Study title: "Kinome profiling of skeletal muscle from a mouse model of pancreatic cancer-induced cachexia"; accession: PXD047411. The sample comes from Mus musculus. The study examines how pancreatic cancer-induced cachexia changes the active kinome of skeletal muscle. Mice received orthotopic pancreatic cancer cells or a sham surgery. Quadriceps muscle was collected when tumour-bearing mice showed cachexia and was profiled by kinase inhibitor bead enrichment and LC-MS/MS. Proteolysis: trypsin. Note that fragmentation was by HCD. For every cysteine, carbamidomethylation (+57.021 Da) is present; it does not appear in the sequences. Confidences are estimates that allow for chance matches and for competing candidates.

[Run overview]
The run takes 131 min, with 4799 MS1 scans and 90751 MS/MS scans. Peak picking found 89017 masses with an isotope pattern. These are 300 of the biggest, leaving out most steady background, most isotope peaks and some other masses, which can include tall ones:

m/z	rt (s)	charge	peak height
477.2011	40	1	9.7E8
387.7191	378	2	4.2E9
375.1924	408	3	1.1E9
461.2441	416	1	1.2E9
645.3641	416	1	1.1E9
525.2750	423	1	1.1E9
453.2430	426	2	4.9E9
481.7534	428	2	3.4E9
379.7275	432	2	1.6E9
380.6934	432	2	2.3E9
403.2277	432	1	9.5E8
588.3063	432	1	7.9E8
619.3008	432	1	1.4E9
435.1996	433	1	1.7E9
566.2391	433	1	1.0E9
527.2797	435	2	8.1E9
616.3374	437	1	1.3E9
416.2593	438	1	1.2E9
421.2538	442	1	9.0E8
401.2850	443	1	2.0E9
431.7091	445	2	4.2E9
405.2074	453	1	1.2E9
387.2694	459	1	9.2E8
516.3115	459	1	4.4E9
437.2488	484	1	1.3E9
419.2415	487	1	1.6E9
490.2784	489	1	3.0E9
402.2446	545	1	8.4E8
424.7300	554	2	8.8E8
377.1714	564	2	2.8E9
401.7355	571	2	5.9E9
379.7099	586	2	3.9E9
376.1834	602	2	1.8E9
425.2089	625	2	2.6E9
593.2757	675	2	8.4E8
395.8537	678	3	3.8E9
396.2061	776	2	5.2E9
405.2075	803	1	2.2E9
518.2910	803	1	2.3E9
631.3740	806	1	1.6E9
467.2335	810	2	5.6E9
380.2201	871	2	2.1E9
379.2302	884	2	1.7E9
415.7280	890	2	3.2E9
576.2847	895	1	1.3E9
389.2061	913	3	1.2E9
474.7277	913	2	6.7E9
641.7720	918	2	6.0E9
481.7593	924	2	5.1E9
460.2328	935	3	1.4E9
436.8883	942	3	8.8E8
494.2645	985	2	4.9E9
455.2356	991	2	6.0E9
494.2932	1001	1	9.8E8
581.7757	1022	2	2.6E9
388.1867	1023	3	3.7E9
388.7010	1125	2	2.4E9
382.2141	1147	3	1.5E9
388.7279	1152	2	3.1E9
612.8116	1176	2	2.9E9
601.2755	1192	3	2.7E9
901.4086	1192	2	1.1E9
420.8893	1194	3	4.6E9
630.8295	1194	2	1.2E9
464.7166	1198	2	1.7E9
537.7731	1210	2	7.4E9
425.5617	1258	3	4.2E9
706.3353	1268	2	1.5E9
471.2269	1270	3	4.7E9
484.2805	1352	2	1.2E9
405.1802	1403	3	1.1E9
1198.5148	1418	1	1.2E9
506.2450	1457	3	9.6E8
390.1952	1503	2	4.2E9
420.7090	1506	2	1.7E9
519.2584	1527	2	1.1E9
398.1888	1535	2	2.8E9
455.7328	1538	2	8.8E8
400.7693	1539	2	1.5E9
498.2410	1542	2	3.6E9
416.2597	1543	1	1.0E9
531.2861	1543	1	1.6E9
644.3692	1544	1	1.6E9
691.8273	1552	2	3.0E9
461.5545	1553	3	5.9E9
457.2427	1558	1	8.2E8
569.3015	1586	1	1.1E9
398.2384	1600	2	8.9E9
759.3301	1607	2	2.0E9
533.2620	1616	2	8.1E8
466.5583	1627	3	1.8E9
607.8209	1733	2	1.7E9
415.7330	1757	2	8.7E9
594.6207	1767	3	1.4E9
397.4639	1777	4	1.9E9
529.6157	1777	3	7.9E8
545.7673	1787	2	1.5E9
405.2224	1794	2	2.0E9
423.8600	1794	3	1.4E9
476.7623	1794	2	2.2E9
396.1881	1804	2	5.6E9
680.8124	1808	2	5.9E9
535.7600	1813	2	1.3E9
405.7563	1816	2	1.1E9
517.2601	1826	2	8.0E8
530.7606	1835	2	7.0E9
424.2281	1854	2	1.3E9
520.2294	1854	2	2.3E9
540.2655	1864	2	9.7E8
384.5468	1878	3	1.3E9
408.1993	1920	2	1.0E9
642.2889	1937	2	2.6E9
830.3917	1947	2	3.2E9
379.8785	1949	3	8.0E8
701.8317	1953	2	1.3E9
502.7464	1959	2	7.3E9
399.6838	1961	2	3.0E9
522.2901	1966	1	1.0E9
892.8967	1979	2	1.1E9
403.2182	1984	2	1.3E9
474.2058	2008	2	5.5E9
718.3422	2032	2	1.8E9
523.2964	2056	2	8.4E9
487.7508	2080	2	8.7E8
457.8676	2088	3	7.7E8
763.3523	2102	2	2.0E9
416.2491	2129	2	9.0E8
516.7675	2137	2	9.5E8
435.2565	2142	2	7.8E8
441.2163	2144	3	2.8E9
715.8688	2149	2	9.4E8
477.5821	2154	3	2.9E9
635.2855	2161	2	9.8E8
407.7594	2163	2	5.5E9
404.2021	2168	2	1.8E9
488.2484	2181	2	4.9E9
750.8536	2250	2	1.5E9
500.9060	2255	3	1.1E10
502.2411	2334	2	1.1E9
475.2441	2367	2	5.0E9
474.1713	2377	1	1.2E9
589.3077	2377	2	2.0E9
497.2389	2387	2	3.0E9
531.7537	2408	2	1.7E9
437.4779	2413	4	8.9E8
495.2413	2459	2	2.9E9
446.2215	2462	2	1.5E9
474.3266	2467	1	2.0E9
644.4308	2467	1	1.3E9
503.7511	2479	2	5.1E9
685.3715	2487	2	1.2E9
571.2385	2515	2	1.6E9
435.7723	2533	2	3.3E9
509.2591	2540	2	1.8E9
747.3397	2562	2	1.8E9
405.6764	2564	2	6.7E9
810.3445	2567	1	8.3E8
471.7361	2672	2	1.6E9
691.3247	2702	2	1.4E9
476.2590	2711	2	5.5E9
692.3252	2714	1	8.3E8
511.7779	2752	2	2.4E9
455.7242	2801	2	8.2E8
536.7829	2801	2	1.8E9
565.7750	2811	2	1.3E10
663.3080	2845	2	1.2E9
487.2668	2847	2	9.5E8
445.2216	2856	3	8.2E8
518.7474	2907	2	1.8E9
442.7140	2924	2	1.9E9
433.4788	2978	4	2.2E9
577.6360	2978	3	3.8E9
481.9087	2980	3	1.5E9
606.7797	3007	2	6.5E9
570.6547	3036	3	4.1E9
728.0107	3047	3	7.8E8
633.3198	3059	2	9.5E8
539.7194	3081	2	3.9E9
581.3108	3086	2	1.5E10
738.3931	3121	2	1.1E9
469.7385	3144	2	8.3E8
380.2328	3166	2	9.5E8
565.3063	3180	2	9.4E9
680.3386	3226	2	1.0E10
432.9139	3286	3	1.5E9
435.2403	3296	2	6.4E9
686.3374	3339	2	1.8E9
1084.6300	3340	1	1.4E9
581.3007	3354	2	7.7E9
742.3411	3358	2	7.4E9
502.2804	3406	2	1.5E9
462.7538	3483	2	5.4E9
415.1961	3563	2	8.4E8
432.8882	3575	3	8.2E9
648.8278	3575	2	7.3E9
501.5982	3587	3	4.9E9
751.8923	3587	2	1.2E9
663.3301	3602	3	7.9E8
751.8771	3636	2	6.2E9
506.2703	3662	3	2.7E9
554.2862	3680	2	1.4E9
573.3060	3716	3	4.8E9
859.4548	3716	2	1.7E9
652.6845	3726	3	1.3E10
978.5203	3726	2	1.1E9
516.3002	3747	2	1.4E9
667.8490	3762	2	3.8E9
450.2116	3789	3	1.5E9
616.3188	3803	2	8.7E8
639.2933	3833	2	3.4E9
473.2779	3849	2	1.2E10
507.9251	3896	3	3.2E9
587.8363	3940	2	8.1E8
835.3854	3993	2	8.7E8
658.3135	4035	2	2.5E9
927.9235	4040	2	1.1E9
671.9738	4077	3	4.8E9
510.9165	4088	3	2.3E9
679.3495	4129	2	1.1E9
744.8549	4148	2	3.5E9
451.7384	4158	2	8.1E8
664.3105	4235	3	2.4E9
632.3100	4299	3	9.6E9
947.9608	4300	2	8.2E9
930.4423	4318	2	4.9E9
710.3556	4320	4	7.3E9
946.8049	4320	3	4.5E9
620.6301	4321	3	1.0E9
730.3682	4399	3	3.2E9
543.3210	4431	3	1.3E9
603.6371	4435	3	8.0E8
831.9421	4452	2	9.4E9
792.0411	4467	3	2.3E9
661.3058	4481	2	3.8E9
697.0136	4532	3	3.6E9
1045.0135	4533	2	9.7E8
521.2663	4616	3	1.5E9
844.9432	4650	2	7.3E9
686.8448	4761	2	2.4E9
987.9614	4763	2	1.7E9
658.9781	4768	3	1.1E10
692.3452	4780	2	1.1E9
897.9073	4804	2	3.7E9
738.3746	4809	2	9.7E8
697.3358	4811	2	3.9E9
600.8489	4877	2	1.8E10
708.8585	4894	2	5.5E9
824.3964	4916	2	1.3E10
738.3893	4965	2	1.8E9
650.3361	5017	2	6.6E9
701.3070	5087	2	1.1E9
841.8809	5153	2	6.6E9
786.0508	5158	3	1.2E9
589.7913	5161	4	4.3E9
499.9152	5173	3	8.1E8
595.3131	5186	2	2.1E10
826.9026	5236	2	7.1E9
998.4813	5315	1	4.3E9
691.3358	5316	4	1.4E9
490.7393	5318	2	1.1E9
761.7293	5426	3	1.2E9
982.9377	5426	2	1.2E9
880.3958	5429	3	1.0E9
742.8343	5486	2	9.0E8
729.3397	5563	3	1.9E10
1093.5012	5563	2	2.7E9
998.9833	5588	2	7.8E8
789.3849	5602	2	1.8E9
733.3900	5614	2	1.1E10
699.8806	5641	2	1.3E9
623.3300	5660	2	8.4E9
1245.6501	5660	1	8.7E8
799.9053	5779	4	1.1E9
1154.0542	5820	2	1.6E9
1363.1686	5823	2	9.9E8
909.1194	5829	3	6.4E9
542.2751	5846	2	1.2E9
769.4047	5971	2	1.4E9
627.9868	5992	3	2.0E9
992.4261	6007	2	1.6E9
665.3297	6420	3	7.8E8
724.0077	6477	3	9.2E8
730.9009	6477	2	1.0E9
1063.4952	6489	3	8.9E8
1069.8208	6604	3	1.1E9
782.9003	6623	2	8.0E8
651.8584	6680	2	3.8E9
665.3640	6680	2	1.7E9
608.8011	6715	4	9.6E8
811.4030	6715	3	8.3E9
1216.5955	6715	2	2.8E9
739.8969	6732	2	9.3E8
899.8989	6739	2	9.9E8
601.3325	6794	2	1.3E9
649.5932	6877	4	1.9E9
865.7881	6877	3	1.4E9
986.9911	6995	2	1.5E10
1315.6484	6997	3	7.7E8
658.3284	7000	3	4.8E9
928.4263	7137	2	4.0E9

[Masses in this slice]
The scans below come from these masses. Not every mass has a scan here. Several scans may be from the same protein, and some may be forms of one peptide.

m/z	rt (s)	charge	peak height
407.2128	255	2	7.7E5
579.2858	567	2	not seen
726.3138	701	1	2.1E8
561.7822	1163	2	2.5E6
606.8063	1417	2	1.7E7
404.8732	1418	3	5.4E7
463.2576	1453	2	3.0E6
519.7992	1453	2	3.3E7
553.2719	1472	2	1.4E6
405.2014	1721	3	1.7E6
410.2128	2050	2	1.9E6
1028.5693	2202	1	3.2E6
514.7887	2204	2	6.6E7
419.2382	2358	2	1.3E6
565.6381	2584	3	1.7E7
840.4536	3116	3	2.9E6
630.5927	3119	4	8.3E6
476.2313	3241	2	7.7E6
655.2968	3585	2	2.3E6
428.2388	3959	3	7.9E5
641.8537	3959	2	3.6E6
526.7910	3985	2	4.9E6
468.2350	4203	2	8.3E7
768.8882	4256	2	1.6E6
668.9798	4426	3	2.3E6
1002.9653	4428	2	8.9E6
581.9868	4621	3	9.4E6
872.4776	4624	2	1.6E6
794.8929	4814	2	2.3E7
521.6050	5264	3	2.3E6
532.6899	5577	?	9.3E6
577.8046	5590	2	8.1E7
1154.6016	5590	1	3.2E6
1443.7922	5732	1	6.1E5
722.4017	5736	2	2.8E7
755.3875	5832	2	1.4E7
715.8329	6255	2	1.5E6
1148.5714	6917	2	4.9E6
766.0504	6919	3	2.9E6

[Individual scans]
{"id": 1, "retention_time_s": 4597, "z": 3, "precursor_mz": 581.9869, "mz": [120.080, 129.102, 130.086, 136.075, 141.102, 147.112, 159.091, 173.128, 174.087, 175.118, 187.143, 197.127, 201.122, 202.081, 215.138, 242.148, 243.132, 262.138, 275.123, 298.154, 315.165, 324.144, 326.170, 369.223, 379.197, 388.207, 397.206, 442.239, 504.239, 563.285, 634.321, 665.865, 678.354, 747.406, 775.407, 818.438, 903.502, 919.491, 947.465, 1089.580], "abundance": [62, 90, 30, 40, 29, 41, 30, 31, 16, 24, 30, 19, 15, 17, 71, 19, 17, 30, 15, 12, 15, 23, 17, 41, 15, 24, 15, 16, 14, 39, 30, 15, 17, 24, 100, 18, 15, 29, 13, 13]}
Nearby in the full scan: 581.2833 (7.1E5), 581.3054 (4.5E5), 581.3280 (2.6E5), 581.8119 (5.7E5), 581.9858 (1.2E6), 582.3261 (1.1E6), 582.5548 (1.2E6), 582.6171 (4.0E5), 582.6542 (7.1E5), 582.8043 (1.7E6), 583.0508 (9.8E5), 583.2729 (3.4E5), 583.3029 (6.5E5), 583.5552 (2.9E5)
Peak labels: 136.075: immonium Y, 159.091: immonium W, 174.087: a2, 175.118: y1, 202.081: b2, 315.165: b3, 388.207: y7++, 397.206: b4-NH3, 665.865: y11++, 678.354: y6, 775.407: y7, 903.502: y8, 1089.580: y9
Assignment: NSLVLQWKPPVYSGR
Est. probability: 0.99
Lower-ranked matches: -
Protein: Myomesin-1 (Myom1, Q62234)
Further peaks fit a co-eluting peptide: EITALAPSTMK, charge 2, m/z 581.31; its peaks: 147.112: y1, 243.132: b2, 379.197: y3, 563.285: y5, 634.321: y6, 747.406: y7, 818.438: y8, 919.491: y9

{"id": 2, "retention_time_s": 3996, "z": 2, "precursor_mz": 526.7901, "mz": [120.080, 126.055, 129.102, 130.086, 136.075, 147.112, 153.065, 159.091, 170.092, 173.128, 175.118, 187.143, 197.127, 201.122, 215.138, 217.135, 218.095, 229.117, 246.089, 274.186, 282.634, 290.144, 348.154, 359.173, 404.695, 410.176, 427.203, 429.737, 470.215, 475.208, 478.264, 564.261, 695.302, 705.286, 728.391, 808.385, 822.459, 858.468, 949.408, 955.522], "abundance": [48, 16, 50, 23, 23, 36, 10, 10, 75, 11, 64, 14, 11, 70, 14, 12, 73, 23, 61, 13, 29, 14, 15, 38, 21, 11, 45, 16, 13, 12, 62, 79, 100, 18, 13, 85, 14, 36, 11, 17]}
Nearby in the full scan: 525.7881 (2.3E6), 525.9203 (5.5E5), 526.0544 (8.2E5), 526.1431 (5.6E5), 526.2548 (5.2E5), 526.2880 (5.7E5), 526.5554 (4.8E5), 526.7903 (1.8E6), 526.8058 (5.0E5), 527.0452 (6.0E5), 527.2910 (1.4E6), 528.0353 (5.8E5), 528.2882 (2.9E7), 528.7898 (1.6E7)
Peak labels: 129.102: y1-H2O, 130.086: y1-NH3, 147.112: y1, 159.091: immonium W, 429.737: y7++, 478.264: y8++, 858.468: y7, 955.522: y8
Assignment: PPPEVSWLK
Est. probability: 0.70
Lower-ranked matches: other (confidence 0.30)
Protein: Myomesin-1 (Myom1, Q62234), if the peptide is right

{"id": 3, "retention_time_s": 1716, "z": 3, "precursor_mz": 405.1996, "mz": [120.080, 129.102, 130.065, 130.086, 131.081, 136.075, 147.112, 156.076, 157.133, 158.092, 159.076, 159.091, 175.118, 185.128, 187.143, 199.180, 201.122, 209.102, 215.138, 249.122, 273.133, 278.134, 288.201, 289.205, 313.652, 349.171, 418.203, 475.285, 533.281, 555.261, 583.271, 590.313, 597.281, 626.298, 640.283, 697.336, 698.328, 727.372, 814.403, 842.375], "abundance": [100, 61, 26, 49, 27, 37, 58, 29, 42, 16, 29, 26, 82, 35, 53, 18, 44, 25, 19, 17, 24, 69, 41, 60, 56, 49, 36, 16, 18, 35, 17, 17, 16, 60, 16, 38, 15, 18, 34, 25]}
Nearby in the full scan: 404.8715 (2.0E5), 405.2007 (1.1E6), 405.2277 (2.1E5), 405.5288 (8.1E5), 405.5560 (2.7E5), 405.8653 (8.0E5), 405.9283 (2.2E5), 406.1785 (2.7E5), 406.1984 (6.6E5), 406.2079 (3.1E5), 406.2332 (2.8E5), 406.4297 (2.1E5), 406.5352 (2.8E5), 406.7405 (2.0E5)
Peak labels: 129.102: y1-H2O, 130.086: y1-NH3, 147.112: y1, 159.091: immonium W, 201.122: y4-NH3++, 475.285: y5, 590.313: y6, 727.372: y7, 814.403: y8
Assignment: VNWSHN(+0.98)GTGIK
Est. probability: 0.99
Lower-ranked matches: -
Protein: Myomesin-1 (Myom1, Q62234)

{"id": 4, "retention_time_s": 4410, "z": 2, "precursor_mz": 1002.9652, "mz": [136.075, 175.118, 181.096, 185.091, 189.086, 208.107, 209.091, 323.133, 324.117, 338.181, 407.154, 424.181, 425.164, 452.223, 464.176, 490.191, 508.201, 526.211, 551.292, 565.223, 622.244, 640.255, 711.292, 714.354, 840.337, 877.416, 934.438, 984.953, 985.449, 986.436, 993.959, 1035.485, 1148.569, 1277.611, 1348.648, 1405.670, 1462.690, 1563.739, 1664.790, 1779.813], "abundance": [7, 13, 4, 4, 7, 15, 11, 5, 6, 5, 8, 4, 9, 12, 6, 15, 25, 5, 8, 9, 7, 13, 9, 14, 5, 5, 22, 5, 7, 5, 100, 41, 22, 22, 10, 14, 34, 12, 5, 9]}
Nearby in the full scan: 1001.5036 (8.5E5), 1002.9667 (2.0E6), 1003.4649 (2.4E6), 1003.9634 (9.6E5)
Peak labels: 136.075: immonium Y, 175.118: y1, 208.107: b2-H2O, 209.091: b2-NH3, 323.133: b3-H2O, 324.117: b3-NH3, 338.181: y2, 424.181: b4-H2O, 425.164: b4-NH3, 452.223: y3, 526.211: b5-NH3, 551.292: y4, 640.255: b7-NH3, 711.292: b8-NH3, 714.354: y5, 840.337: b9-NH3, 877.416: y6, 934.438: y7, 993.959: parent-H2O++, 1035.485: y8, 1148.569: y9, 1277.611: y10, 1348.648: y11, 1405.670: y12, 1462.690: y13, 1563.739: y14, 1664.790: y15, 1779.813: y16
Assignment: QPDTTGGAEITGYYVNYR
Est. probability: 0.99
Lower-ranked matches: -
Protein: Myomesin-1 (Myom1, Q62234)

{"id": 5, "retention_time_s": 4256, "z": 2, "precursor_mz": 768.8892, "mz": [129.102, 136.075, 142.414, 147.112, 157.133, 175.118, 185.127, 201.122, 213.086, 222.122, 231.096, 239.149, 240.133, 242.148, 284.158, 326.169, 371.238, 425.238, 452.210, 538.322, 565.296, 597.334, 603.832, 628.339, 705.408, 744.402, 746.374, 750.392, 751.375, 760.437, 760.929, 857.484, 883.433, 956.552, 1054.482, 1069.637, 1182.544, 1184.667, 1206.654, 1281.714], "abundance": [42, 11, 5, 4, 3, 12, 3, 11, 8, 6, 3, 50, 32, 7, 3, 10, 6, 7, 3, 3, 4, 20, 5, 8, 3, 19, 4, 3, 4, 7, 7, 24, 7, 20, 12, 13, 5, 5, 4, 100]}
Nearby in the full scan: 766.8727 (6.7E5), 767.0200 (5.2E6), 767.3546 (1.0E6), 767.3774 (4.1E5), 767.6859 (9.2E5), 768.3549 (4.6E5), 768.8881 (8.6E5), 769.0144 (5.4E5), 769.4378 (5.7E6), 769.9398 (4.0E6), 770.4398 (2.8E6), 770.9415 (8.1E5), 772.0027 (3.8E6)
Peak labels: 129.102: y1-H2O, 147.112: y1, 157.133: a2, 185.127: b2, 242.148: b3, 1054.482: y9, 1182.544: y11
Assignment: IAGLGAPSTVSECFK
Est. probability: 0.65
Lower-ranked matches: other (confidence 0.35)
Protein: Myomesin-1 (Myom1, Q62234), if the peptide is right

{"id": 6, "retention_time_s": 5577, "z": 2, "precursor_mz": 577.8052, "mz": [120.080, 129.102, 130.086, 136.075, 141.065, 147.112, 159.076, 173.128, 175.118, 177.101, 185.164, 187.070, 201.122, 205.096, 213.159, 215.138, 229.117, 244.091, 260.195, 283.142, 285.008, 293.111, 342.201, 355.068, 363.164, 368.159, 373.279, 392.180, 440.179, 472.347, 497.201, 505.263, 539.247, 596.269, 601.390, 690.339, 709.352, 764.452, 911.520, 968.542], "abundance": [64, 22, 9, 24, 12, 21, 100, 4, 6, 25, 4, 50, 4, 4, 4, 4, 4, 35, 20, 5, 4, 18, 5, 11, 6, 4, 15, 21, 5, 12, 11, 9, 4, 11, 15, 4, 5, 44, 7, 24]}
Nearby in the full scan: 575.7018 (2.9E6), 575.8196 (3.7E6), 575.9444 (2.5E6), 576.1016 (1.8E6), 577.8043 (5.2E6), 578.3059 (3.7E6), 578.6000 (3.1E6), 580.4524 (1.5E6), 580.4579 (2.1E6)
Peak labels: 120.080: immonium F, 129.102: y1-H2O, 130.086: y1-NH3, 136.075: immonium Y, 147.112: y1, 159.076: a2, 177.101: int GF-CO, 185.164: int VI-CO, 187.070: b2, 201.122: int EV-CO, 205.096: int GF, 213.159: int VI, 229.117: int EV, 244.091: b3, 260.195: y2, 293.111: int YE, 342.201: int EVI, 368.159: int GFY, 373.279: y3, 392.180: int YEV, 440.179: int FYE, 472.347: y4, 497.201: int GFYE, 505.263: int YEVI, 539.247: int FYEV, 601.390: y5, 764.452: y6, 911.520: y7, 968.542: y8
Assignment: DAGFYEVILK
Est. probability: 0.99
Lower-ranked matches: -
Protein: Myomesin-1 (Myom1, Q62234)

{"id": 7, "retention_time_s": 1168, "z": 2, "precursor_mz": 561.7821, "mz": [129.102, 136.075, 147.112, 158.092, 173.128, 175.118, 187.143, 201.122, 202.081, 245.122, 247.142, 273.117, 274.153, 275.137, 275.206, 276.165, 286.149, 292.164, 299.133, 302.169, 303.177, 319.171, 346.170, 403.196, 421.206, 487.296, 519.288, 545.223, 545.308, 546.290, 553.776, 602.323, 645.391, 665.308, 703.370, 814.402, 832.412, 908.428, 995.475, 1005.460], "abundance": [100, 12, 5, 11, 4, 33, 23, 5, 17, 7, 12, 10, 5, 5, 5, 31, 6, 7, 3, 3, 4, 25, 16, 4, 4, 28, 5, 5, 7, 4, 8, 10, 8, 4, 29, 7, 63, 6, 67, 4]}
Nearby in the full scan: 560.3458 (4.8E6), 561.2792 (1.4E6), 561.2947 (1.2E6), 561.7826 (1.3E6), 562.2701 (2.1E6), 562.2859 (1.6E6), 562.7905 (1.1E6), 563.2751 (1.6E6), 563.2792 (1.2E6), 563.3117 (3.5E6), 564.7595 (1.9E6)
Peak labels: 129.102: y1-H2O, 147.112: y1, 187.143: a2, 302.169: b3, 665.308: y7, 908.428: y10
Assignment: TISGVSTADSGK
Est. probability: 0.70
Lower-ranked matches: other (confidence 0.30)
Protein: Myomesin-1 (Myom1, Q62234), if the peptide is right

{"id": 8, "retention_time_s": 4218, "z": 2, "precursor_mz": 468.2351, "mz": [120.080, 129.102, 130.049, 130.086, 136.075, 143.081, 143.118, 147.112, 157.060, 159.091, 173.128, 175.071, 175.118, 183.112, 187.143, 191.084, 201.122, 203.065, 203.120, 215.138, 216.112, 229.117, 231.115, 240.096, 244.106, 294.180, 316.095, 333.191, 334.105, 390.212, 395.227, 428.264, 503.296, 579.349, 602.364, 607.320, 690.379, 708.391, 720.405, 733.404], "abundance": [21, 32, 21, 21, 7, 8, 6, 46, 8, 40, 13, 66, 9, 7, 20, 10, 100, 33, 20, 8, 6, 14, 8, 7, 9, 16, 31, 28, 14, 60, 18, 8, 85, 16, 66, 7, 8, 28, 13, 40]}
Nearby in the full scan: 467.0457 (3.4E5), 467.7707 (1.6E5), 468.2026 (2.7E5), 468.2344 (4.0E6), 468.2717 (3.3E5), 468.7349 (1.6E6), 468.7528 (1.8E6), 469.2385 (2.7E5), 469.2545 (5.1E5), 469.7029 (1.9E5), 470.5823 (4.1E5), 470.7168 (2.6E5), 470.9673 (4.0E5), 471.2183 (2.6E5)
Peak labels: 129.102: y1-H2O, 130.086: y1-NH3, 147.112: y1, 159.091: immonium W, 175.071: a2, 203.065: b2, 203.120: int MV-CO, 216.112: int GW-CO, 231.115: int MV, 244.106: int GW, 316.095: b3-H2O, 333.191: y2, 334.105: b3, 390.212: y3, 503.296: y4, 602.364: y5, 733.404: y6
Assignment: DSMVLGWK
Est. probability: 0.99
Lower-ranked matches: -
Protein: Myomesin-1 (Myom1, Q62234)

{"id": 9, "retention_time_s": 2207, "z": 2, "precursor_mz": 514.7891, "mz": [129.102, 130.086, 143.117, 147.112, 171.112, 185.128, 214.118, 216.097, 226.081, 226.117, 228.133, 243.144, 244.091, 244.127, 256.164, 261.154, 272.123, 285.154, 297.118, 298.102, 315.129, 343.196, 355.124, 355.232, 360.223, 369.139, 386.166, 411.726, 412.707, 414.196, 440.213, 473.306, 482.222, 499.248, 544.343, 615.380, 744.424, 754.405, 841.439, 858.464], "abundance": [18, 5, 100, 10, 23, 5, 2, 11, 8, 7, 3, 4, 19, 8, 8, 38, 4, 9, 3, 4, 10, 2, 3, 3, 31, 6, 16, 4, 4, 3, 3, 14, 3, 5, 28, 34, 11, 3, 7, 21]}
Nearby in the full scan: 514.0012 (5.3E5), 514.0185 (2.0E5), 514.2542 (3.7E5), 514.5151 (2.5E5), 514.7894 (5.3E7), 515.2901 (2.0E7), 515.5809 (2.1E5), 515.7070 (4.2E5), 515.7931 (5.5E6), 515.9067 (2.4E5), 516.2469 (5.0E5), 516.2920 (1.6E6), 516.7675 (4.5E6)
Peak labels: 129.102: y1-H2O, 130.086: y1-NH3, 143.117: a2, 147.112: y1, 171.112: b2, 185.128: int AI, 214.118: int VN, 216.097: int NE-CO, 226.081: int NE-H2O, 228.133: int LN, 243.144: y2-H2O, 244.091: int NE, 244.127: y2-NH3, 256.164: int AAI, 261.154: y2, 272.123: int EAA, 285.154: b3, 297.118: int NEA-H2O, 315.129: int NEA, 343.196: y3-NH3, 355.232: int AAIV, 360.223: y3, 386.166: int NEAA, 414.196: b4, 473.306: y4, 544.343: y5, 615.380: y6, 744.424: y7, 841.439: y8-NH3, 858.464: y8
Assignment: GLNEAAIVNK
Est. probability: 0.99
Lower-ranked matches: -
Protein: Myomesin-1 (Myom1, Q62234)

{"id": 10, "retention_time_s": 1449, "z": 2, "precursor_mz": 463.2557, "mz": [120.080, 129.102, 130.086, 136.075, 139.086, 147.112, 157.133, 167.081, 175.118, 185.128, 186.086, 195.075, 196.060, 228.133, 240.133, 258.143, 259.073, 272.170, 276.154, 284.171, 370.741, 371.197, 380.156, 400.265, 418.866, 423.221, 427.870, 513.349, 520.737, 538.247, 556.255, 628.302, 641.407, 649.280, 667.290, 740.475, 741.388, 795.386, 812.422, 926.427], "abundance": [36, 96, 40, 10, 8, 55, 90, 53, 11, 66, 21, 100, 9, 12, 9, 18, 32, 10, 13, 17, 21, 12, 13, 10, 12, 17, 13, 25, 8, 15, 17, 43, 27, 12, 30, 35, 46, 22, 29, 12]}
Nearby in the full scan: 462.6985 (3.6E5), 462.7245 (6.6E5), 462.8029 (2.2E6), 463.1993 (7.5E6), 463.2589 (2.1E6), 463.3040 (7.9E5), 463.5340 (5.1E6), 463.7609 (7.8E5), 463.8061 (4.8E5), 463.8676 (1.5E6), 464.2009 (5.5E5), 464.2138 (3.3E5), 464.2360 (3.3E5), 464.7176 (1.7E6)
Peak labels: 129.102: y1-H2O, 130.086: y1-NH3, 147.112: y1, 157.133: a2, 185.128: b2, 284.171: y2, 371.197: y6++, 628.302: y5, 741.388: y6, 812.422: y7
Assignment: LALSQEHK
Est. probability: 0.99
Lower-ranked matches: -
Protein: Myomesin-1 (Myom1, Q62234)

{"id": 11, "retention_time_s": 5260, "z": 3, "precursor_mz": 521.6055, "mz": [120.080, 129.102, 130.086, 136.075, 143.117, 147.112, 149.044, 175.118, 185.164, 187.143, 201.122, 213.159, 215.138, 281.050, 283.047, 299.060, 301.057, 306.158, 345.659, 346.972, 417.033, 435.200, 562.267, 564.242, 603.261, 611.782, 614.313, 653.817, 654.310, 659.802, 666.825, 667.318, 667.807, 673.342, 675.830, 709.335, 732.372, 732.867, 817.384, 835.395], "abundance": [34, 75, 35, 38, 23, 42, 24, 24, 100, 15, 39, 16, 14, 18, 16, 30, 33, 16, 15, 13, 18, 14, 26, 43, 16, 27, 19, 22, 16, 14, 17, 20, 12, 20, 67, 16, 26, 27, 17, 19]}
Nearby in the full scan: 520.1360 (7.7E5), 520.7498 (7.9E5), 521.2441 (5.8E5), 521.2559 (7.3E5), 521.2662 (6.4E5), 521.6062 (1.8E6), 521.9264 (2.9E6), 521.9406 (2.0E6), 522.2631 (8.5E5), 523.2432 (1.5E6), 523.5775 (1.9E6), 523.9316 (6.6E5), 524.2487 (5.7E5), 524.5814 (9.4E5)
Peak labels: 129.102: y1-H2O, 130.086: y1-NH3, 147.112: y1, 185.164: a2, 213.159: b2, 562.267: y10++, 666.825: y13-H2O++, 667.318: y13-NH3++, 675.830: y13++, 732.372: y14++, 732.867: y14++ iso1
Assignment: VLGGLPDVVTIQEGK with a calcium ion in place of two protons (+37.947 Da) (unlocalised)
Est. probability: 0.40
Lower-ranked matches: other (confidence 0.60)
Protein: Myomesin-1 (Myom1, Q62234), if the peptide is right

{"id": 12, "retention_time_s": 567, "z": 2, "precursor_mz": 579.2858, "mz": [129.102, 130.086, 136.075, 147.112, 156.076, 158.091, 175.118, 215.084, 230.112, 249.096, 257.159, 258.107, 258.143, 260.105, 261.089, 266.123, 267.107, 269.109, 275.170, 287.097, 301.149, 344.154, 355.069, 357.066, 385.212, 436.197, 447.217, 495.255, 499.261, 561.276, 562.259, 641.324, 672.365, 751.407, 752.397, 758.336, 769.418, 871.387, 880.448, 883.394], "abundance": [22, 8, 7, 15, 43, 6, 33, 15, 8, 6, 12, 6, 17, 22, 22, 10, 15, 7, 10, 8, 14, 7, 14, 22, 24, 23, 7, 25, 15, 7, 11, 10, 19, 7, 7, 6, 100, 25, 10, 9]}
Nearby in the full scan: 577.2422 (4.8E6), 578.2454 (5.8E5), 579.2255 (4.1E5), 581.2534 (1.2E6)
Peak labels: 129.102: y1-H2O, 130.086: y1-NH3, 147.112: y1, 257.159: y2-H2O, 258.143: y2-NH3, 260.105: b3, 275.170: y2, 301.149: int KGN(+0.98), 385.212: y7++, 447.217: y4, 495.255: int PPKGN(+0.98), 672.365: y6, 752.397: y7-NH3, 769.418: y7, 880.448: y8-H2O, 883.394: b9
Assignment: GAMEPPKGN(+0.98)QK
Est. probability: 0.98
Lower-ranked matches: -
Protein: Myomesin-1 (Myom1, Q62234)

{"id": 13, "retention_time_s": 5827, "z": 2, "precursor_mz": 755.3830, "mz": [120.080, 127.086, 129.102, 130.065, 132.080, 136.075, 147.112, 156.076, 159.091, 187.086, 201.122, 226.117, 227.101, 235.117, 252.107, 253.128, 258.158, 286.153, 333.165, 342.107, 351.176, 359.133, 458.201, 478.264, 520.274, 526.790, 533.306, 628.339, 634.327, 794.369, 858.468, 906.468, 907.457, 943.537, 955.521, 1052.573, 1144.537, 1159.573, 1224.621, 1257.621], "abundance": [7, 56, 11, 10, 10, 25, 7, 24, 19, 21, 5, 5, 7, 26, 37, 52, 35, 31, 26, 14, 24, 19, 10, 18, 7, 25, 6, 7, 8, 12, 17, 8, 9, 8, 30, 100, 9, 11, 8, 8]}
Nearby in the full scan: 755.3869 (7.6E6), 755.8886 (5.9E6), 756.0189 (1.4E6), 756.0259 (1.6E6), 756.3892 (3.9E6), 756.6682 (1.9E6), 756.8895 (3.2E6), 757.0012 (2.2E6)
Peak labels: 129.102: y1-H2O, 147.112: y1, 159.091: immonium W, 258.158: a2, 286.153: b2, 359.133: int WGD, 458.201: b4, 478.264: y8++, 520.274: int PPPEV, 526.790: y9++, 533.306: y4, 858.468: y7, 955.521: y8, 1052.573: y9, 1224.621: y11
Assignment: VWGDPPPEVSWLK
Est. probability: 0.99
Lower-ranked matches: -
Protein: Myomesin-1 (Myom1, Q62234)

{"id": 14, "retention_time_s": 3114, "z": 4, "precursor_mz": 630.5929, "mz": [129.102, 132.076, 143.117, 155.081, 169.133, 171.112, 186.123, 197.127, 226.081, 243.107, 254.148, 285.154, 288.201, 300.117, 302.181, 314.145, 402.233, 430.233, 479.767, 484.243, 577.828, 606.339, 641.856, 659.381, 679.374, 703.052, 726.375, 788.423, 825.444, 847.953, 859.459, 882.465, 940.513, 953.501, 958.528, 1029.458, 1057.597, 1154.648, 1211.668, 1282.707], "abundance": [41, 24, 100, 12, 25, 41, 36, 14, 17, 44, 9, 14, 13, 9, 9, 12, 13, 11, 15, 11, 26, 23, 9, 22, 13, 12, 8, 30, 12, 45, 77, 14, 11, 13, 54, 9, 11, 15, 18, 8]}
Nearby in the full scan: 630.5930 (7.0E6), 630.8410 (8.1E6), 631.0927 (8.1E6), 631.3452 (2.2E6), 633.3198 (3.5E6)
Peak labels: 129.102: y1-H2O, 143.117: a2, 155.081: int GP, 169.133: int PV-CO, 171.112: b2, 186.123: int GK, 197.127: int PV, 243.107: int NQ, 254.148: int GPV, 285.154: b3, 300.117: int PSD, 314.145: int NQA, 402.233: y4, 430.233: y8++, 479.767: y9++, 577.828: y11++, 606.339: y12++, 641.856: y13++, 659.381: y6, 679.374: y21+++, 703.052: y22+++, 788.423: y7, 847.953: y17++, 859.459: y8, 940.513: y19++, 958.528: y9, 1057.597: y10, 1154.648: y11, 1211.668: y12, 1282.707: y13
Assignment: AVNQAGVGKPSDLAGPVVAETRPGTK
Est. probability: 0.99
Lower-ranked matches: -
Protein: Myomesin-1 (Myom1, Q62234)

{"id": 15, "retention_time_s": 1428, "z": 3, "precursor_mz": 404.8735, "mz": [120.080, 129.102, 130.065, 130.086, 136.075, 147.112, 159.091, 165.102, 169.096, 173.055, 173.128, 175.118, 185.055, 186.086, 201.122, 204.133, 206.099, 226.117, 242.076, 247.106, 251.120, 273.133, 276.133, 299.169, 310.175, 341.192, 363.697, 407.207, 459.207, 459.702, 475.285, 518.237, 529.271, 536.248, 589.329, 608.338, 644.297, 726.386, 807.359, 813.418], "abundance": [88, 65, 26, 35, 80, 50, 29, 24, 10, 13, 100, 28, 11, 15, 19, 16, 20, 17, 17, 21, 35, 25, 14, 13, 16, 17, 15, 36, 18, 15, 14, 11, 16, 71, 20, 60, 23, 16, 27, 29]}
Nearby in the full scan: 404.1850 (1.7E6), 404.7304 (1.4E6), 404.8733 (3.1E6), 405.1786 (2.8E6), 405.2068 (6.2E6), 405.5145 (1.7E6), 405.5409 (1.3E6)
Against scan 3, the neutral mass is about 0.98 Da lighter. Shared peaks include that scan's y1 and y5. Moved by the same mass: that scan's y6 to 589.329, y7 to 726.386, y8 to 813.418.
Peak labels: 129.102: y1-H2O, 130.086: y1-NH3, 147.112: y1, 159.091: immonium W, 201.122: y4-NH3++, 363.697: y7++, 475.285: y5, 589.329: y6, 726.386: y7, 813.418: y8
Assignment: VNWSHNGTGIK
Est. probability: 0.99
Lower-ranked matches: -
Protein: Myomesin-1 (Myom1, Q62234)

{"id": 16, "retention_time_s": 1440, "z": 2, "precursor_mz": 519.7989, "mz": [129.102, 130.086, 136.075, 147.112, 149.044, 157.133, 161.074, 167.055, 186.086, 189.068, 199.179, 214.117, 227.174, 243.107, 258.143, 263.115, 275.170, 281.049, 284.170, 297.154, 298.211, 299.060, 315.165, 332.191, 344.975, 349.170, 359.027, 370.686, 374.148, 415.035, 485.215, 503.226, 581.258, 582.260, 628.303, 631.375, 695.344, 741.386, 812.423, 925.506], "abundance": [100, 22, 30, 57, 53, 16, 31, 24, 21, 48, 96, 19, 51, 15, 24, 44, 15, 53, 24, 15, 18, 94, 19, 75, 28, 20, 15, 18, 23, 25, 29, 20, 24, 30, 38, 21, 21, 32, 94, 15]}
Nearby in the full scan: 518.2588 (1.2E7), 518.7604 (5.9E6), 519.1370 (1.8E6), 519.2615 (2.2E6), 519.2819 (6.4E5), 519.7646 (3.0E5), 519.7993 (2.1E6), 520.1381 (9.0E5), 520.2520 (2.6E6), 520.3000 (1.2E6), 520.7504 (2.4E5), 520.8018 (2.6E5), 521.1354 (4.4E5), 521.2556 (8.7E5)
Relative to scan 10, the neutral mass is about 113.09 Da heavier. The two peak together, so the shorter may have broken off the longer in the ion source. Recurring here: that scan's y1, y2, y5, y6 and y7. Moved by the same mass: that scan's b2 to 298.211 (b3 here).
Peak labels: 129.102: y1-H2O, 130.086: y1-NH3, 147.112: y1, 199.179: a2, 227.174: b2, 284.170: y2, 298.211: b3, 628.303: y5, 741.386: y6, 812.423: y7, 925.506: y8
Assignment: LLALSQEHK
Est. probability: 0.99
Lower-ranked matches: -
Protein: Myomesin-1 (Myom1, Q62234)

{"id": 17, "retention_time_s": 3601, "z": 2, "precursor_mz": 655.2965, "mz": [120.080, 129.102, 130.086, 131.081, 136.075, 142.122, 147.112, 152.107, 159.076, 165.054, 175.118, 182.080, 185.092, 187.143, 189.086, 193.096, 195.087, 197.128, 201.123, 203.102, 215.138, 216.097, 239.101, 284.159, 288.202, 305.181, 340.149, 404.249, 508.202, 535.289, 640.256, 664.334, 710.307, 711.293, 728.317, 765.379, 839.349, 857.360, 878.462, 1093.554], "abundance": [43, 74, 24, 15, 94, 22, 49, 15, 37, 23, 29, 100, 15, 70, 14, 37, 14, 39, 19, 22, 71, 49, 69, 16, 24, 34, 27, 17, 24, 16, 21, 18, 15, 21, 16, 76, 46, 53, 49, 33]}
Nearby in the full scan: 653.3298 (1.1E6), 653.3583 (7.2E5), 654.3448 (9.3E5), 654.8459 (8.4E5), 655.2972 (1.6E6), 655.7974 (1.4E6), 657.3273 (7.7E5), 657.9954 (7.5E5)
Against scan 4, the neutral mass is about 695.34 Da lighter. Moved by the same mass: that scan's y6 to 182.080 (y1 here), y7 to 239.101 (y2 here), y8 to 340.149 (y3 here).
Peak labels: 136.075: immonium Y, 182.080: y1, 216.097: int TGG, 239.101: y2, 340.149: y3, 640.256: b7-NH3, 710.307: b8-H2O, 711.293: b8-NH3, 728.317: b8, 839.349: b9-H2O, 857.360: b9
Assignment: QPDTTGGAEITGY
Est. probability: 0.90
Lower-ranked matches: -
Protein: Myomesin-1 (Myom1, Q62234)

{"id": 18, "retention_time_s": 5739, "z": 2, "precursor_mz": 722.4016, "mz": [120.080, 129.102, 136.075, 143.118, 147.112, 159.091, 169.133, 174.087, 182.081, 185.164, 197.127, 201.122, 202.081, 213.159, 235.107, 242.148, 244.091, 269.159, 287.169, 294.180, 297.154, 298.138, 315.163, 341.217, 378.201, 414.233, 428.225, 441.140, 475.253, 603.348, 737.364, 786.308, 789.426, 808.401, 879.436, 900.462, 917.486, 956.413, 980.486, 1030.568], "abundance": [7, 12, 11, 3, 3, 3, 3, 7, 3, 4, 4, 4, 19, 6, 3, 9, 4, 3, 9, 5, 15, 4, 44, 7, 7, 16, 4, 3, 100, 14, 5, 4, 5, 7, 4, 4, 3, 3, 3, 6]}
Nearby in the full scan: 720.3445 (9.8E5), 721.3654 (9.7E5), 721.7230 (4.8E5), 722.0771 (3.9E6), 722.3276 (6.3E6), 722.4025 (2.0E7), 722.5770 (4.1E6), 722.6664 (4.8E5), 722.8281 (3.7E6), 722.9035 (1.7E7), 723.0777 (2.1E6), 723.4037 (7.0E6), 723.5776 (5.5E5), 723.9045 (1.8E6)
Against scan 1, this peptide measures about 300.15 Da lighter. Recurring here: that scan's b2 and b3. Shifted by that mass: that scan's y6 to 378.201 (y3 here), y7 to 475.253 (y4 here), y8 to 603.348 (y5 here), y9 to 789.426 (y6 here).
Peak labels: 136.075: immonium Y, 159.091: immonium W, 169.133: int PV-CO, 174.087: a2, 182.081: y1, 185.164: int LV-CO, 197.127: int PV, 201.122: int SL, 202.081: b2, 213.159: int LV, 242.148: int LQ, 287.169: a3, 294.180: int PPV, 297.154: b3-H2O, 298.138: b3-NH3, 315.163: b3, 341.217: int VLQ, 378.201: y3, 414.233: b4, 428.225: int LQW, 475.253: y4, 603.348: y5, 789.426: y6, 900.462: y7-NH3, 917.486: y7, 1030.568: y8
Assignment: NSLVLQWKPPVY
Est. probability: 0.99
Lower-ranked matches: -
Protein: Myomesin-1 (Myom1, Q62234)

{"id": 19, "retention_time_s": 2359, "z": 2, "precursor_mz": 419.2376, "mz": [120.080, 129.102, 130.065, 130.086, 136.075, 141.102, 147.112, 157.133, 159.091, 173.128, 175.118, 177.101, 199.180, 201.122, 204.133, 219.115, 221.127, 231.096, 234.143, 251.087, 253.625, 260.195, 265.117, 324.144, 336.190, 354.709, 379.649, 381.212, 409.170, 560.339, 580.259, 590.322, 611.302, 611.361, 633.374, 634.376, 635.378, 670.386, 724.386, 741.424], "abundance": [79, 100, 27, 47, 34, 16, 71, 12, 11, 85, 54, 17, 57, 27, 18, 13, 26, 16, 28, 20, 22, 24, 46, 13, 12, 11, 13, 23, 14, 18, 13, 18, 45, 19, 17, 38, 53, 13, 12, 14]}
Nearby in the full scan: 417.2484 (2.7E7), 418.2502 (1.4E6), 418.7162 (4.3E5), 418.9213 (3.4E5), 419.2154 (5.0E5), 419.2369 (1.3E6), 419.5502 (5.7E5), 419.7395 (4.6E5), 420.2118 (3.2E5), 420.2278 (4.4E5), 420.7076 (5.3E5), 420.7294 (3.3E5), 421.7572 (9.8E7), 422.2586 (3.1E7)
Peak labels: 120.080: immonium F, 129.102: y1-H2O, 130.086: y1-NH3, 147.112: y1, 199.180: a2, 234.143: y2, 381.212: y3, 611.302: y5, 724.386: y6
Assignment: LITEFSK
Est. probability: 0.98
Lower-ranked matches: -
Protein: Myomesin-1 (Myom1, Q62234)

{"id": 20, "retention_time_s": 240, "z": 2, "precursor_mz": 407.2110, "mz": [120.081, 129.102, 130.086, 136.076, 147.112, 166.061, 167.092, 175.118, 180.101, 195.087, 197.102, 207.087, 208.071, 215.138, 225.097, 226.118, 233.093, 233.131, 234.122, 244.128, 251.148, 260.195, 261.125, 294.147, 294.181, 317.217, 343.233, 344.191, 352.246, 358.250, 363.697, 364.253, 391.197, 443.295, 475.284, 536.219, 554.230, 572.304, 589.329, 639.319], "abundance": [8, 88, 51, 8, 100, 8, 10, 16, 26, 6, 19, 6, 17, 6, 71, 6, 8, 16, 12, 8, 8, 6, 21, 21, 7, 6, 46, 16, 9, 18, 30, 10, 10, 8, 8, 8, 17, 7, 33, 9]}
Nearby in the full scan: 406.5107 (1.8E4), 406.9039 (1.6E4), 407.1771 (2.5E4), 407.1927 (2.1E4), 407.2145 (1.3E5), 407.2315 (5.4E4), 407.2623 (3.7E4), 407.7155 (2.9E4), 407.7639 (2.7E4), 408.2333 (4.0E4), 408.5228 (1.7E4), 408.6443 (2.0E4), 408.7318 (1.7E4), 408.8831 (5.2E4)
Compared with scan 15, this peptide measures about 399.19 Da lighter. Recurring here: scan 15's y1, y5, y6 and y7++.
Peak labels: 129.102: y1-H2O, 130.086: y1-NH3, 147.112: y1, 197.102: a2, 207.087: b2-H2O, 225.097: b2, 260.195: y2, 317.217: y3, 363.697: y7++, 475.284: y5, 536.219: b6-H2O, 554.230: b6, 572.304: y6-NH3, 589.329: y6
Assignment: SHNGTGIK
Est. probability: 0.99
Lower-ranked matches: -
Protein: Myomesin-1 (Myom1, Q62234)

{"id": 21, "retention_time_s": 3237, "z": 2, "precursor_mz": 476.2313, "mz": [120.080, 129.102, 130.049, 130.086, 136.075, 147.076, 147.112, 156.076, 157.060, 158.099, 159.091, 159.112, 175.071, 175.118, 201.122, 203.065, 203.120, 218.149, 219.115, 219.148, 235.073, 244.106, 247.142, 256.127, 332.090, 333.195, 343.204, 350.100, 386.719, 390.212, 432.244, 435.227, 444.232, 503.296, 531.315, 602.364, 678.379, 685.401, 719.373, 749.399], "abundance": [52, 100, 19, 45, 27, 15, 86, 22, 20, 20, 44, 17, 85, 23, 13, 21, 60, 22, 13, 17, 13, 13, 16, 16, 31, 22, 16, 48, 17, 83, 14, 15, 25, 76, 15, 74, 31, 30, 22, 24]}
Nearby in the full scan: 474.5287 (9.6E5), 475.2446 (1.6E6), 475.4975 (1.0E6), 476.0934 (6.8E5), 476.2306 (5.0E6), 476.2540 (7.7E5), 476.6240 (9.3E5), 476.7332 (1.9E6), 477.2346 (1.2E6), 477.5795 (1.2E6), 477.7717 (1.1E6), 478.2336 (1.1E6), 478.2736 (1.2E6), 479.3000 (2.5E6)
Against scan 8, this peptide measures about 15.99 Da heavier. Shared peaks include scan 8's b2, y1, y3, y4 and y5. Moved by the same mass: scan 8's b3 to 350.100, y6 to 749.399.
Peak labels: 129.102: y1-H2O, 130.086: y1-NH3, 147.112: y1, 159.091: immonium W, 175.071: a2, 203.065: b2, 235.073: int SM(+15.99), 244.106: int GW, 332.090: b3-H2O, 350.100: b3, 390.212: y3, 444.232: parent-CH4SO++, 503.296: y4, 602.364: y5, 685.401: y6-CH4SO, 749.399: y6
Assignment: DSM(+15.99)VLGWK
Est. probability: 0.99
Lower-ranked matches: -
Protein: Myomesin-1 (Myom1, Q62234)

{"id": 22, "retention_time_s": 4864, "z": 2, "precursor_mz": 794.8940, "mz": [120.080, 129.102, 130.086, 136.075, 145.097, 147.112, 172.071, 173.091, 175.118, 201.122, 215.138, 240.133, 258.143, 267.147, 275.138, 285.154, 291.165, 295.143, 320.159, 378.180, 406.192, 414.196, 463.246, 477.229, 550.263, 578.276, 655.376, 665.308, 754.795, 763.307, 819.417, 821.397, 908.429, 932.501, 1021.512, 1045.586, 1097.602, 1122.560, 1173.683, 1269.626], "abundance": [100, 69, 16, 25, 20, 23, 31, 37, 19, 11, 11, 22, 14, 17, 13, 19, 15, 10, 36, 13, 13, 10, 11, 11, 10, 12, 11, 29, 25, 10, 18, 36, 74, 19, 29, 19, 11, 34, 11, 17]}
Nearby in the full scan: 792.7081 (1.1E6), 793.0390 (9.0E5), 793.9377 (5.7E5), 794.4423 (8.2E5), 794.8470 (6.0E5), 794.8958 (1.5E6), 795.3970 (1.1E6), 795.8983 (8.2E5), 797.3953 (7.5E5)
Peak labels: 120.080: immonium F, 129.102: y1-H2O, 130.086: y1-NH3, 145.097: a2, 147.112: y1, 173.091: b2, 201.122: int IS, 215.138: int TI, 240.133: int ISG-H2O, 258.143: int ISG, 267.147: int FF-CO, 291.165: y3, 295.143: int FF, 320.159: b3, 406.192: y4, 477.229: y5, 550.263: b5-H2O, 578.276: y6, 665.308: y7, 821.397: y9, 908.429: y10, 1021.512: y11, 1122.560: y12, 1269.626: y13
Assignment: TAFFTISGVSTADSGK
Est. probability: 0.99
Lower-ranked matches: -
Protein: Myomesin-1 (Myom1, Q62234)

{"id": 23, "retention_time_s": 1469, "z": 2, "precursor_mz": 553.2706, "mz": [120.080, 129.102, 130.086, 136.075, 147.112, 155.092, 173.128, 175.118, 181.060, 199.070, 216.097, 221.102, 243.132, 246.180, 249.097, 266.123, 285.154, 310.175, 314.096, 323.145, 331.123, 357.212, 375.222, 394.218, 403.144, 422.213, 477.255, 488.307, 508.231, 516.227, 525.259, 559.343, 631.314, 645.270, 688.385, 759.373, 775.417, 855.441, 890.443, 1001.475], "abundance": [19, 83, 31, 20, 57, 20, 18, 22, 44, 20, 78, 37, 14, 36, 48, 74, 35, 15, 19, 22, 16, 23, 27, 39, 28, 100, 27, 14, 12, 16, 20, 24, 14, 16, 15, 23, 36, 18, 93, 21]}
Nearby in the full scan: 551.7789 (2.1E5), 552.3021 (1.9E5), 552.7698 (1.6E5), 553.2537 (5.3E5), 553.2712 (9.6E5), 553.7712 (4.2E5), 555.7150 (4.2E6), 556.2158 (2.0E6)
Peak labels: 129.102: y1-H2O, 130.086: y1-NH3, 147.112: y1, 199.070: b2-NH3, 216.097: b2, 246.180: y2, 314.096: b3-NH3, 331.123: b3, 357.212: y3-H2O, 375.222: y3, 403.144: int DSEA, 488.307: y4, 559.343: y5, 688.385: y6, 775.417: y7, 890.443: y8, 1001.475: y9-NH3
Assignment: SQDSEAIEVK
Est. probability: 0.99
Lower-ranked matches: -
Protein: Myomesin-1 (Myom1, Q62234)

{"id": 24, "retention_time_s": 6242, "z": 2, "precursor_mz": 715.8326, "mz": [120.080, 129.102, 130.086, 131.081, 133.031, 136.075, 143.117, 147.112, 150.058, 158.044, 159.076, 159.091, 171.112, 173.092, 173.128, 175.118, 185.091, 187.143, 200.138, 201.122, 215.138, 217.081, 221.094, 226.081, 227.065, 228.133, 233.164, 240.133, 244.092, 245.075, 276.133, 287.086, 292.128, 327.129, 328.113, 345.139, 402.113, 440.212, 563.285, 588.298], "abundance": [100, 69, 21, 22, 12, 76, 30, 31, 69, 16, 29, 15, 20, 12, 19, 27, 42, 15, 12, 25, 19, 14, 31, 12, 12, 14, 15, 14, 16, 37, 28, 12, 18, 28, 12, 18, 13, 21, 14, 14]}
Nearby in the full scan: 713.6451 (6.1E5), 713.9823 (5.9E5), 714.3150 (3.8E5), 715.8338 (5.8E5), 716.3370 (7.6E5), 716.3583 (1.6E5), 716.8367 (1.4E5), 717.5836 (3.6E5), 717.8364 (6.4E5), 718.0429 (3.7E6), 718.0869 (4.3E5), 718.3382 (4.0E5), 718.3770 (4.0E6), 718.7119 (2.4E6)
Peak labels: 120.080: immonium F, 136.075: immonium Y, 150.058: y1, 221.094: y2, 226.081: b2-H2O, 227.065: b2-NH3, 244.092: b2, 327.129: b3-H2O, 328.113: b3-NH3, 345.139: b3, 440.212: b4-H2O
Assignment: ENTLYQFQVSAM
Est. probability: 0.60
Lower-ranked matches: other (confidence 0.40)
Protein: Myomesin-1 (Myom1, Q62234), if the peptide is right

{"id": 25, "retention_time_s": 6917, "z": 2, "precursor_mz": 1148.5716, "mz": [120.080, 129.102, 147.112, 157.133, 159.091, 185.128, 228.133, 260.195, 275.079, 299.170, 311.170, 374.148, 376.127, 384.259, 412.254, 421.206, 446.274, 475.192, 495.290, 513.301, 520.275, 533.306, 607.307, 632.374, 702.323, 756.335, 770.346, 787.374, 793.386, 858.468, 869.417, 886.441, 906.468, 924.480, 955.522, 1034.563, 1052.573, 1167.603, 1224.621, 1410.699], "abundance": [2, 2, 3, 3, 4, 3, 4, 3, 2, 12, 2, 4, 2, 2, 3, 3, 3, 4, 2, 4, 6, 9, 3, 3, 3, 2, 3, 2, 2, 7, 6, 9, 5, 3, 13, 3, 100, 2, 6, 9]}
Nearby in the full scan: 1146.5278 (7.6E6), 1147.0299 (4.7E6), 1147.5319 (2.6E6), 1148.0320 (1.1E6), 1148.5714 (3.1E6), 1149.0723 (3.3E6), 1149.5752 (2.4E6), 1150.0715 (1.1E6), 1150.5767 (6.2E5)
Against scan 13, the neutral mass is about 786.38 Da heavier. The peaks in common include that scan's y1, y4, y7, y8, y9 and y11.
Peak labels: 129.102: y1-H2O, 147.112: y1, 157.133: a2, 159.091: immonium W, 185.128: b2, 228.133: int LN, 260.195: y2, 275.079: int CN, 299.170: b3, 374.148: int CNV, 376.127: int TCN, 384.259: a4, 412.254: b4, 421.206: int PPPE, 446.274: y3, 475.192: int TCNV, 495.290: b5-H2O, 513.301: b5, 520.275: int PPPEV, 533.306: y4, 607.307: int PPPEVS, 632.374: y5, 770.346: b7-NH3, 787.374: b7, 858.468: y7, 869.417: b8-NH3, 886.441: b8, 955.522: y8, 1034.563: y9-H2O, 1052.573: y9, 1167.603: y10, 1224.621: y11, 1410.699: y12
Assignment: ALNLTCNVWGDPPPEVSWLK
Est. probability: 0.99
Lower-ranked matches: -
Protein: Myomesin-1 (Myom1, Q62234)

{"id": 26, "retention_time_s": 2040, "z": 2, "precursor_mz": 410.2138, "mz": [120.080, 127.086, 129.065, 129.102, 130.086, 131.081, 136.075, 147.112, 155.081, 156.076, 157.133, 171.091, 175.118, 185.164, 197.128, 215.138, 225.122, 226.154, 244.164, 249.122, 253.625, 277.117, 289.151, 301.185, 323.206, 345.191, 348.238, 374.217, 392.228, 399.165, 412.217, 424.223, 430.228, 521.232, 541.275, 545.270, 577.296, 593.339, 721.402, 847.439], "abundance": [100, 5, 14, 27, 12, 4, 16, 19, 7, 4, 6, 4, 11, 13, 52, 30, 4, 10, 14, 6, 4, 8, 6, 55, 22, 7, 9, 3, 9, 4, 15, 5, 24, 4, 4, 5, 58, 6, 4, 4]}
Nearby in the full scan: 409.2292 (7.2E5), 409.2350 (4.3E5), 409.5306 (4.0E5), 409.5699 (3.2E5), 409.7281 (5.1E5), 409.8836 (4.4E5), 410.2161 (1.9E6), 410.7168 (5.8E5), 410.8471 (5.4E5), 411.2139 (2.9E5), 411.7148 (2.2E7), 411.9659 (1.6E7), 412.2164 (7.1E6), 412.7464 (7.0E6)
Peak labels: 120.080: immonium F, 127.086: int GP-CO, 129.102: y1-H2O, 130.086: y1-NH3, 147.112: y1, 155.081: int GP, 215.138: a2, 225.122: b2-H2O, 226.154: y2-H2O, 244.164: y2, 249.122: int FE-CO, 277.117: int FE, 289.151: y5++, 301.185: y3, 412.217: y4-H2O, 430.228: y4, 577.296: y5
Assignment: EIFEGPK
Est. probability: 0.99
Lower-ranked matches: -
Protein: Myomesin-1 (Myom1, Q62234)

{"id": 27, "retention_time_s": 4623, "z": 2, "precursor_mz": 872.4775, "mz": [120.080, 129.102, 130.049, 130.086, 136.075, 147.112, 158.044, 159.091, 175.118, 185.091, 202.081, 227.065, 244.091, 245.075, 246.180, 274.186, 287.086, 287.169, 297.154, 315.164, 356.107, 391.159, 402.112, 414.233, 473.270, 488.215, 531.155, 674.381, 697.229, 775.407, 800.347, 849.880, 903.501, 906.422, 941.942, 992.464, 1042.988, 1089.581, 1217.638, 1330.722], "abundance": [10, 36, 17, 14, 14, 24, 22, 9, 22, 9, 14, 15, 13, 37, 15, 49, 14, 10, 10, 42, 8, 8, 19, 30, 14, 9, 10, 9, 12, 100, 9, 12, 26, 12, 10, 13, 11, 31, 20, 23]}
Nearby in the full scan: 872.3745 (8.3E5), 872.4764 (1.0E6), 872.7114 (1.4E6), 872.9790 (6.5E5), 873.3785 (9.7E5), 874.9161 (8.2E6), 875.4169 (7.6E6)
The same neutral mass as scan 1, in a different charge state and at about the same time. Shared peaks include that scan's b2, b3, y1, y7, y8 and y9.
Peak labels: 136.075: immonium Y, 159.091: immonium W, 175.118: y1, 202.081: b2, 287.169: a3, 297.154: b3-H2O, 315.164: b3, 414.233: b4, 775.407: y7, 903.501: y8, 1089.581: y9, 1217.638: y10, 1330.722: y11
Assignment: NSLVLQWKPPVYSGR
Est. probability: 0.99
Lower-ranked matches: -
Protein: Myomesin-1 (Myom1, Q62234)

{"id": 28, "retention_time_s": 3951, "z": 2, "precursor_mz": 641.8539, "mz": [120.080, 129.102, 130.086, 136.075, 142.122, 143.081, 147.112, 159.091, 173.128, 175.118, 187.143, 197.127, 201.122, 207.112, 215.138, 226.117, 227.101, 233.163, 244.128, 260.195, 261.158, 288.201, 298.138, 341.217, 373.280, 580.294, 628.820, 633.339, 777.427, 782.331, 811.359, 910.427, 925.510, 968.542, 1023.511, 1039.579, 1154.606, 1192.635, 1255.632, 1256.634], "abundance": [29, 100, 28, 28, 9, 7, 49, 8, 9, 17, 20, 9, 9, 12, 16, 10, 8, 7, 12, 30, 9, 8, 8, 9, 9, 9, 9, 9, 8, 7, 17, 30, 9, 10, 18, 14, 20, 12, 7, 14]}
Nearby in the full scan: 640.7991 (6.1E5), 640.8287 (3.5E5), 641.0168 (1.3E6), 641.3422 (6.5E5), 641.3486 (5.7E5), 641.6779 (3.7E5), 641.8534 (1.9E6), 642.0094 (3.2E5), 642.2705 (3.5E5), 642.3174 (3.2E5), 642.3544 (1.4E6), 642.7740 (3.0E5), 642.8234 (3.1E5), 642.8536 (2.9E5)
Compared with scan 6, the neutral mass is about 128.10 Da heavier. Recurring here: scan 6's y1, y2, y3 and y8.
Peak labels: 120.080: immonium F, 129.102: y1-H2O, 130.086: y1-NH3, 136.075: immonium Y, 147.112: y1, 226.117: b2-H2O, 227.101: b2-NH3, 244.128: b2, 260.195: y2, 298.138: b3-NH3, 373.280: y3, 633.339: parent-NH3++, 811.359: b7, 910.427: b8, 968.542: y8, 1023.511: b9, 1039.579: y9, 1154.606: y10
Assignment: KDAGFYEVILK
Est. probability: 0.99
Lower-ranked matches: -
Protein: Myomesin-1 (Myom1, Q62234)

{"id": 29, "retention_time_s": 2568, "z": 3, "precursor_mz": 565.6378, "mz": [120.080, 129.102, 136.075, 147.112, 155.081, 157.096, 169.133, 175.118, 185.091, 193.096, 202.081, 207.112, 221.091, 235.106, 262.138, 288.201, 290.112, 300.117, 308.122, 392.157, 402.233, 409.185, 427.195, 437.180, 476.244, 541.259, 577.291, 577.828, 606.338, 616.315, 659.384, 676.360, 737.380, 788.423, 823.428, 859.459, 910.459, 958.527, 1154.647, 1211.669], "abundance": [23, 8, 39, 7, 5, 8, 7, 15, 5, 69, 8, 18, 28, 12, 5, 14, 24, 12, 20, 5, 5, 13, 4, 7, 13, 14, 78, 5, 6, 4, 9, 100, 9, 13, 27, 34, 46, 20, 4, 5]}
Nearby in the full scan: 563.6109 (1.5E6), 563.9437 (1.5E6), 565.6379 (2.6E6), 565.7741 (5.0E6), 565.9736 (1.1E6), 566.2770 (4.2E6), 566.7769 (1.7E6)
Relative to scan 14, the neutral mass is about 824.45 Da lighter. Shared peaks include that scan's y6, y7, y8, y9, y11, y11++, y12 and y12++.
Peak labels: 129.102: y1-H2O, 147.112: y1, 157.096: a2, 185.091: b2, 300.117: b3, 402.233: y4, 541.259: b6, 577.828: y11++, 606.338: y12++, 659.384: y6, 737.380: b8, 788.423: y7, 859.459: y8, 958.527: y9, 1154.647: y11, 1211.669: y12
Assignment: PSDLAGPVVAETRPGTK
Est. probability: 0.99
Lower-ranked matches: -
Protein: Myomesin-1 (Myom1, Q62234)

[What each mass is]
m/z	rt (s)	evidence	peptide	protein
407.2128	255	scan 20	SHNGTGIK	Myom1
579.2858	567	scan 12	GAMEPPKGN(+0.98)QK	Myom1
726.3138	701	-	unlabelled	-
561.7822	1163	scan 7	TISGVSTADSGK (uncertain)	Myom1, if the peptide is right
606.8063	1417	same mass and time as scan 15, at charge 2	VNWSHNGTGIK	Myom1
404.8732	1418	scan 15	VNWSHNGTGIK	Myom1
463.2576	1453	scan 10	LALSQEHK	Myom1
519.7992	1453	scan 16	LLALSQEHK	Myom1
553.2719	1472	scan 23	SQDSEAIEVK	Myom1
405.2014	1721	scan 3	VNWSHN(+0.98)GTGIK	Myom1
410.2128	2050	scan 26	EIFEGPK	Myom1
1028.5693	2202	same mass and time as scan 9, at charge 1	GLNEAAIVNK	Myom1
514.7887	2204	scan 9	GLNEAAIVNK	Myom1
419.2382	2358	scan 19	LITEFSK	Myom1
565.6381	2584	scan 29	PSDLAGPVVAETRPGTK	Myom1
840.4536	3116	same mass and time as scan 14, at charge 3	AVNQAGVGKPSDLAGPVVAETRPGTK	Myom1
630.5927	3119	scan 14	AVNQAGVGKPSDLAGPVVAETRPGTK	Myom1
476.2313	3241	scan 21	DSM(+15.99)VLGWK	Myom1
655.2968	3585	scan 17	QPDTTGGAEITGY	Myom1
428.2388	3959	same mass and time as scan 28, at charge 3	KDAGFYEVILK	Myom1
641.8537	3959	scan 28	KDAGFYEVILK	Myom1
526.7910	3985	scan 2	PPPEVSWLK (uncertain)	Myom1, if the peptide is right
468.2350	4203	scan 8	DSMVLGWK	Myom1
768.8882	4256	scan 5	IAGLGAPSTVSECFK (uncertain)	Myom1, if the peptide is right
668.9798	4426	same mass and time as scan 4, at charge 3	QPDTTGGAEITGYYVNYR	Myom1
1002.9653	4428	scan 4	QPDTTGGAEITGYYVNYR	Myom1
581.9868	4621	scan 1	NSLVLQWKPPVYSGR	Myom1
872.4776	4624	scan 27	NSLVLQWKPPVYSGR	Myom1
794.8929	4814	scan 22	TAFFTISGVSTADSGK	Myom1
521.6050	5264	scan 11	VLGGLPDVVTIQEGK plus a calcium ion in place of two protons (+37.947 Da), site not determined (only a guess)	Myom1, if the peptide is right
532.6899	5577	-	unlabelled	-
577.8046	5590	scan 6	DAGFYEVILK	Myom1
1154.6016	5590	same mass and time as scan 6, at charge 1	DAGFYEVILK	Myom1
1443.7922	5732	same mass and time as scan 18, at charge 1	NSLVLQWKPPVY	Myom1
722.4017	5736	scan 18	NSLVLQWKPPVY	Myom1
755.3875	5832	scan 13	VWGDPPPEVSWLK	Myom1
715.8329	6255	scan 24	ENTLYQFQVSAM (uncertain)	Myom1, if the peptide is right
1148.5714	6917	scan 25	ALNLTCNVWGDPPPEVSWLK	Myom1
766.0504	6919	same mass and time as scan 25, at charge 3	ALNLTCNVWGDPPPEVSWLK	Myom1

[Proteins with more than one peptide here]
- Scans 1, 3, 4, 6, 8, 9, 10, 12, 13, 14, 15, 16, 17, 18, 19, 20, 21, 22, 23, 25, 26, 27, 28 and 29: 21 peptides of Myomesin-1 (Myom1, Q62234). These scans cover residues 803-812, 930-955, 1035-1049, 1071-1080, 1099-1124, 1214-1222, 1265-1271, 1396-1413, 1472-1482, 1571-1590, 1610-1625 and 1655-1665 of its 1667 residues. Scans 2, 5, 7, 11 and 24 may belong here too.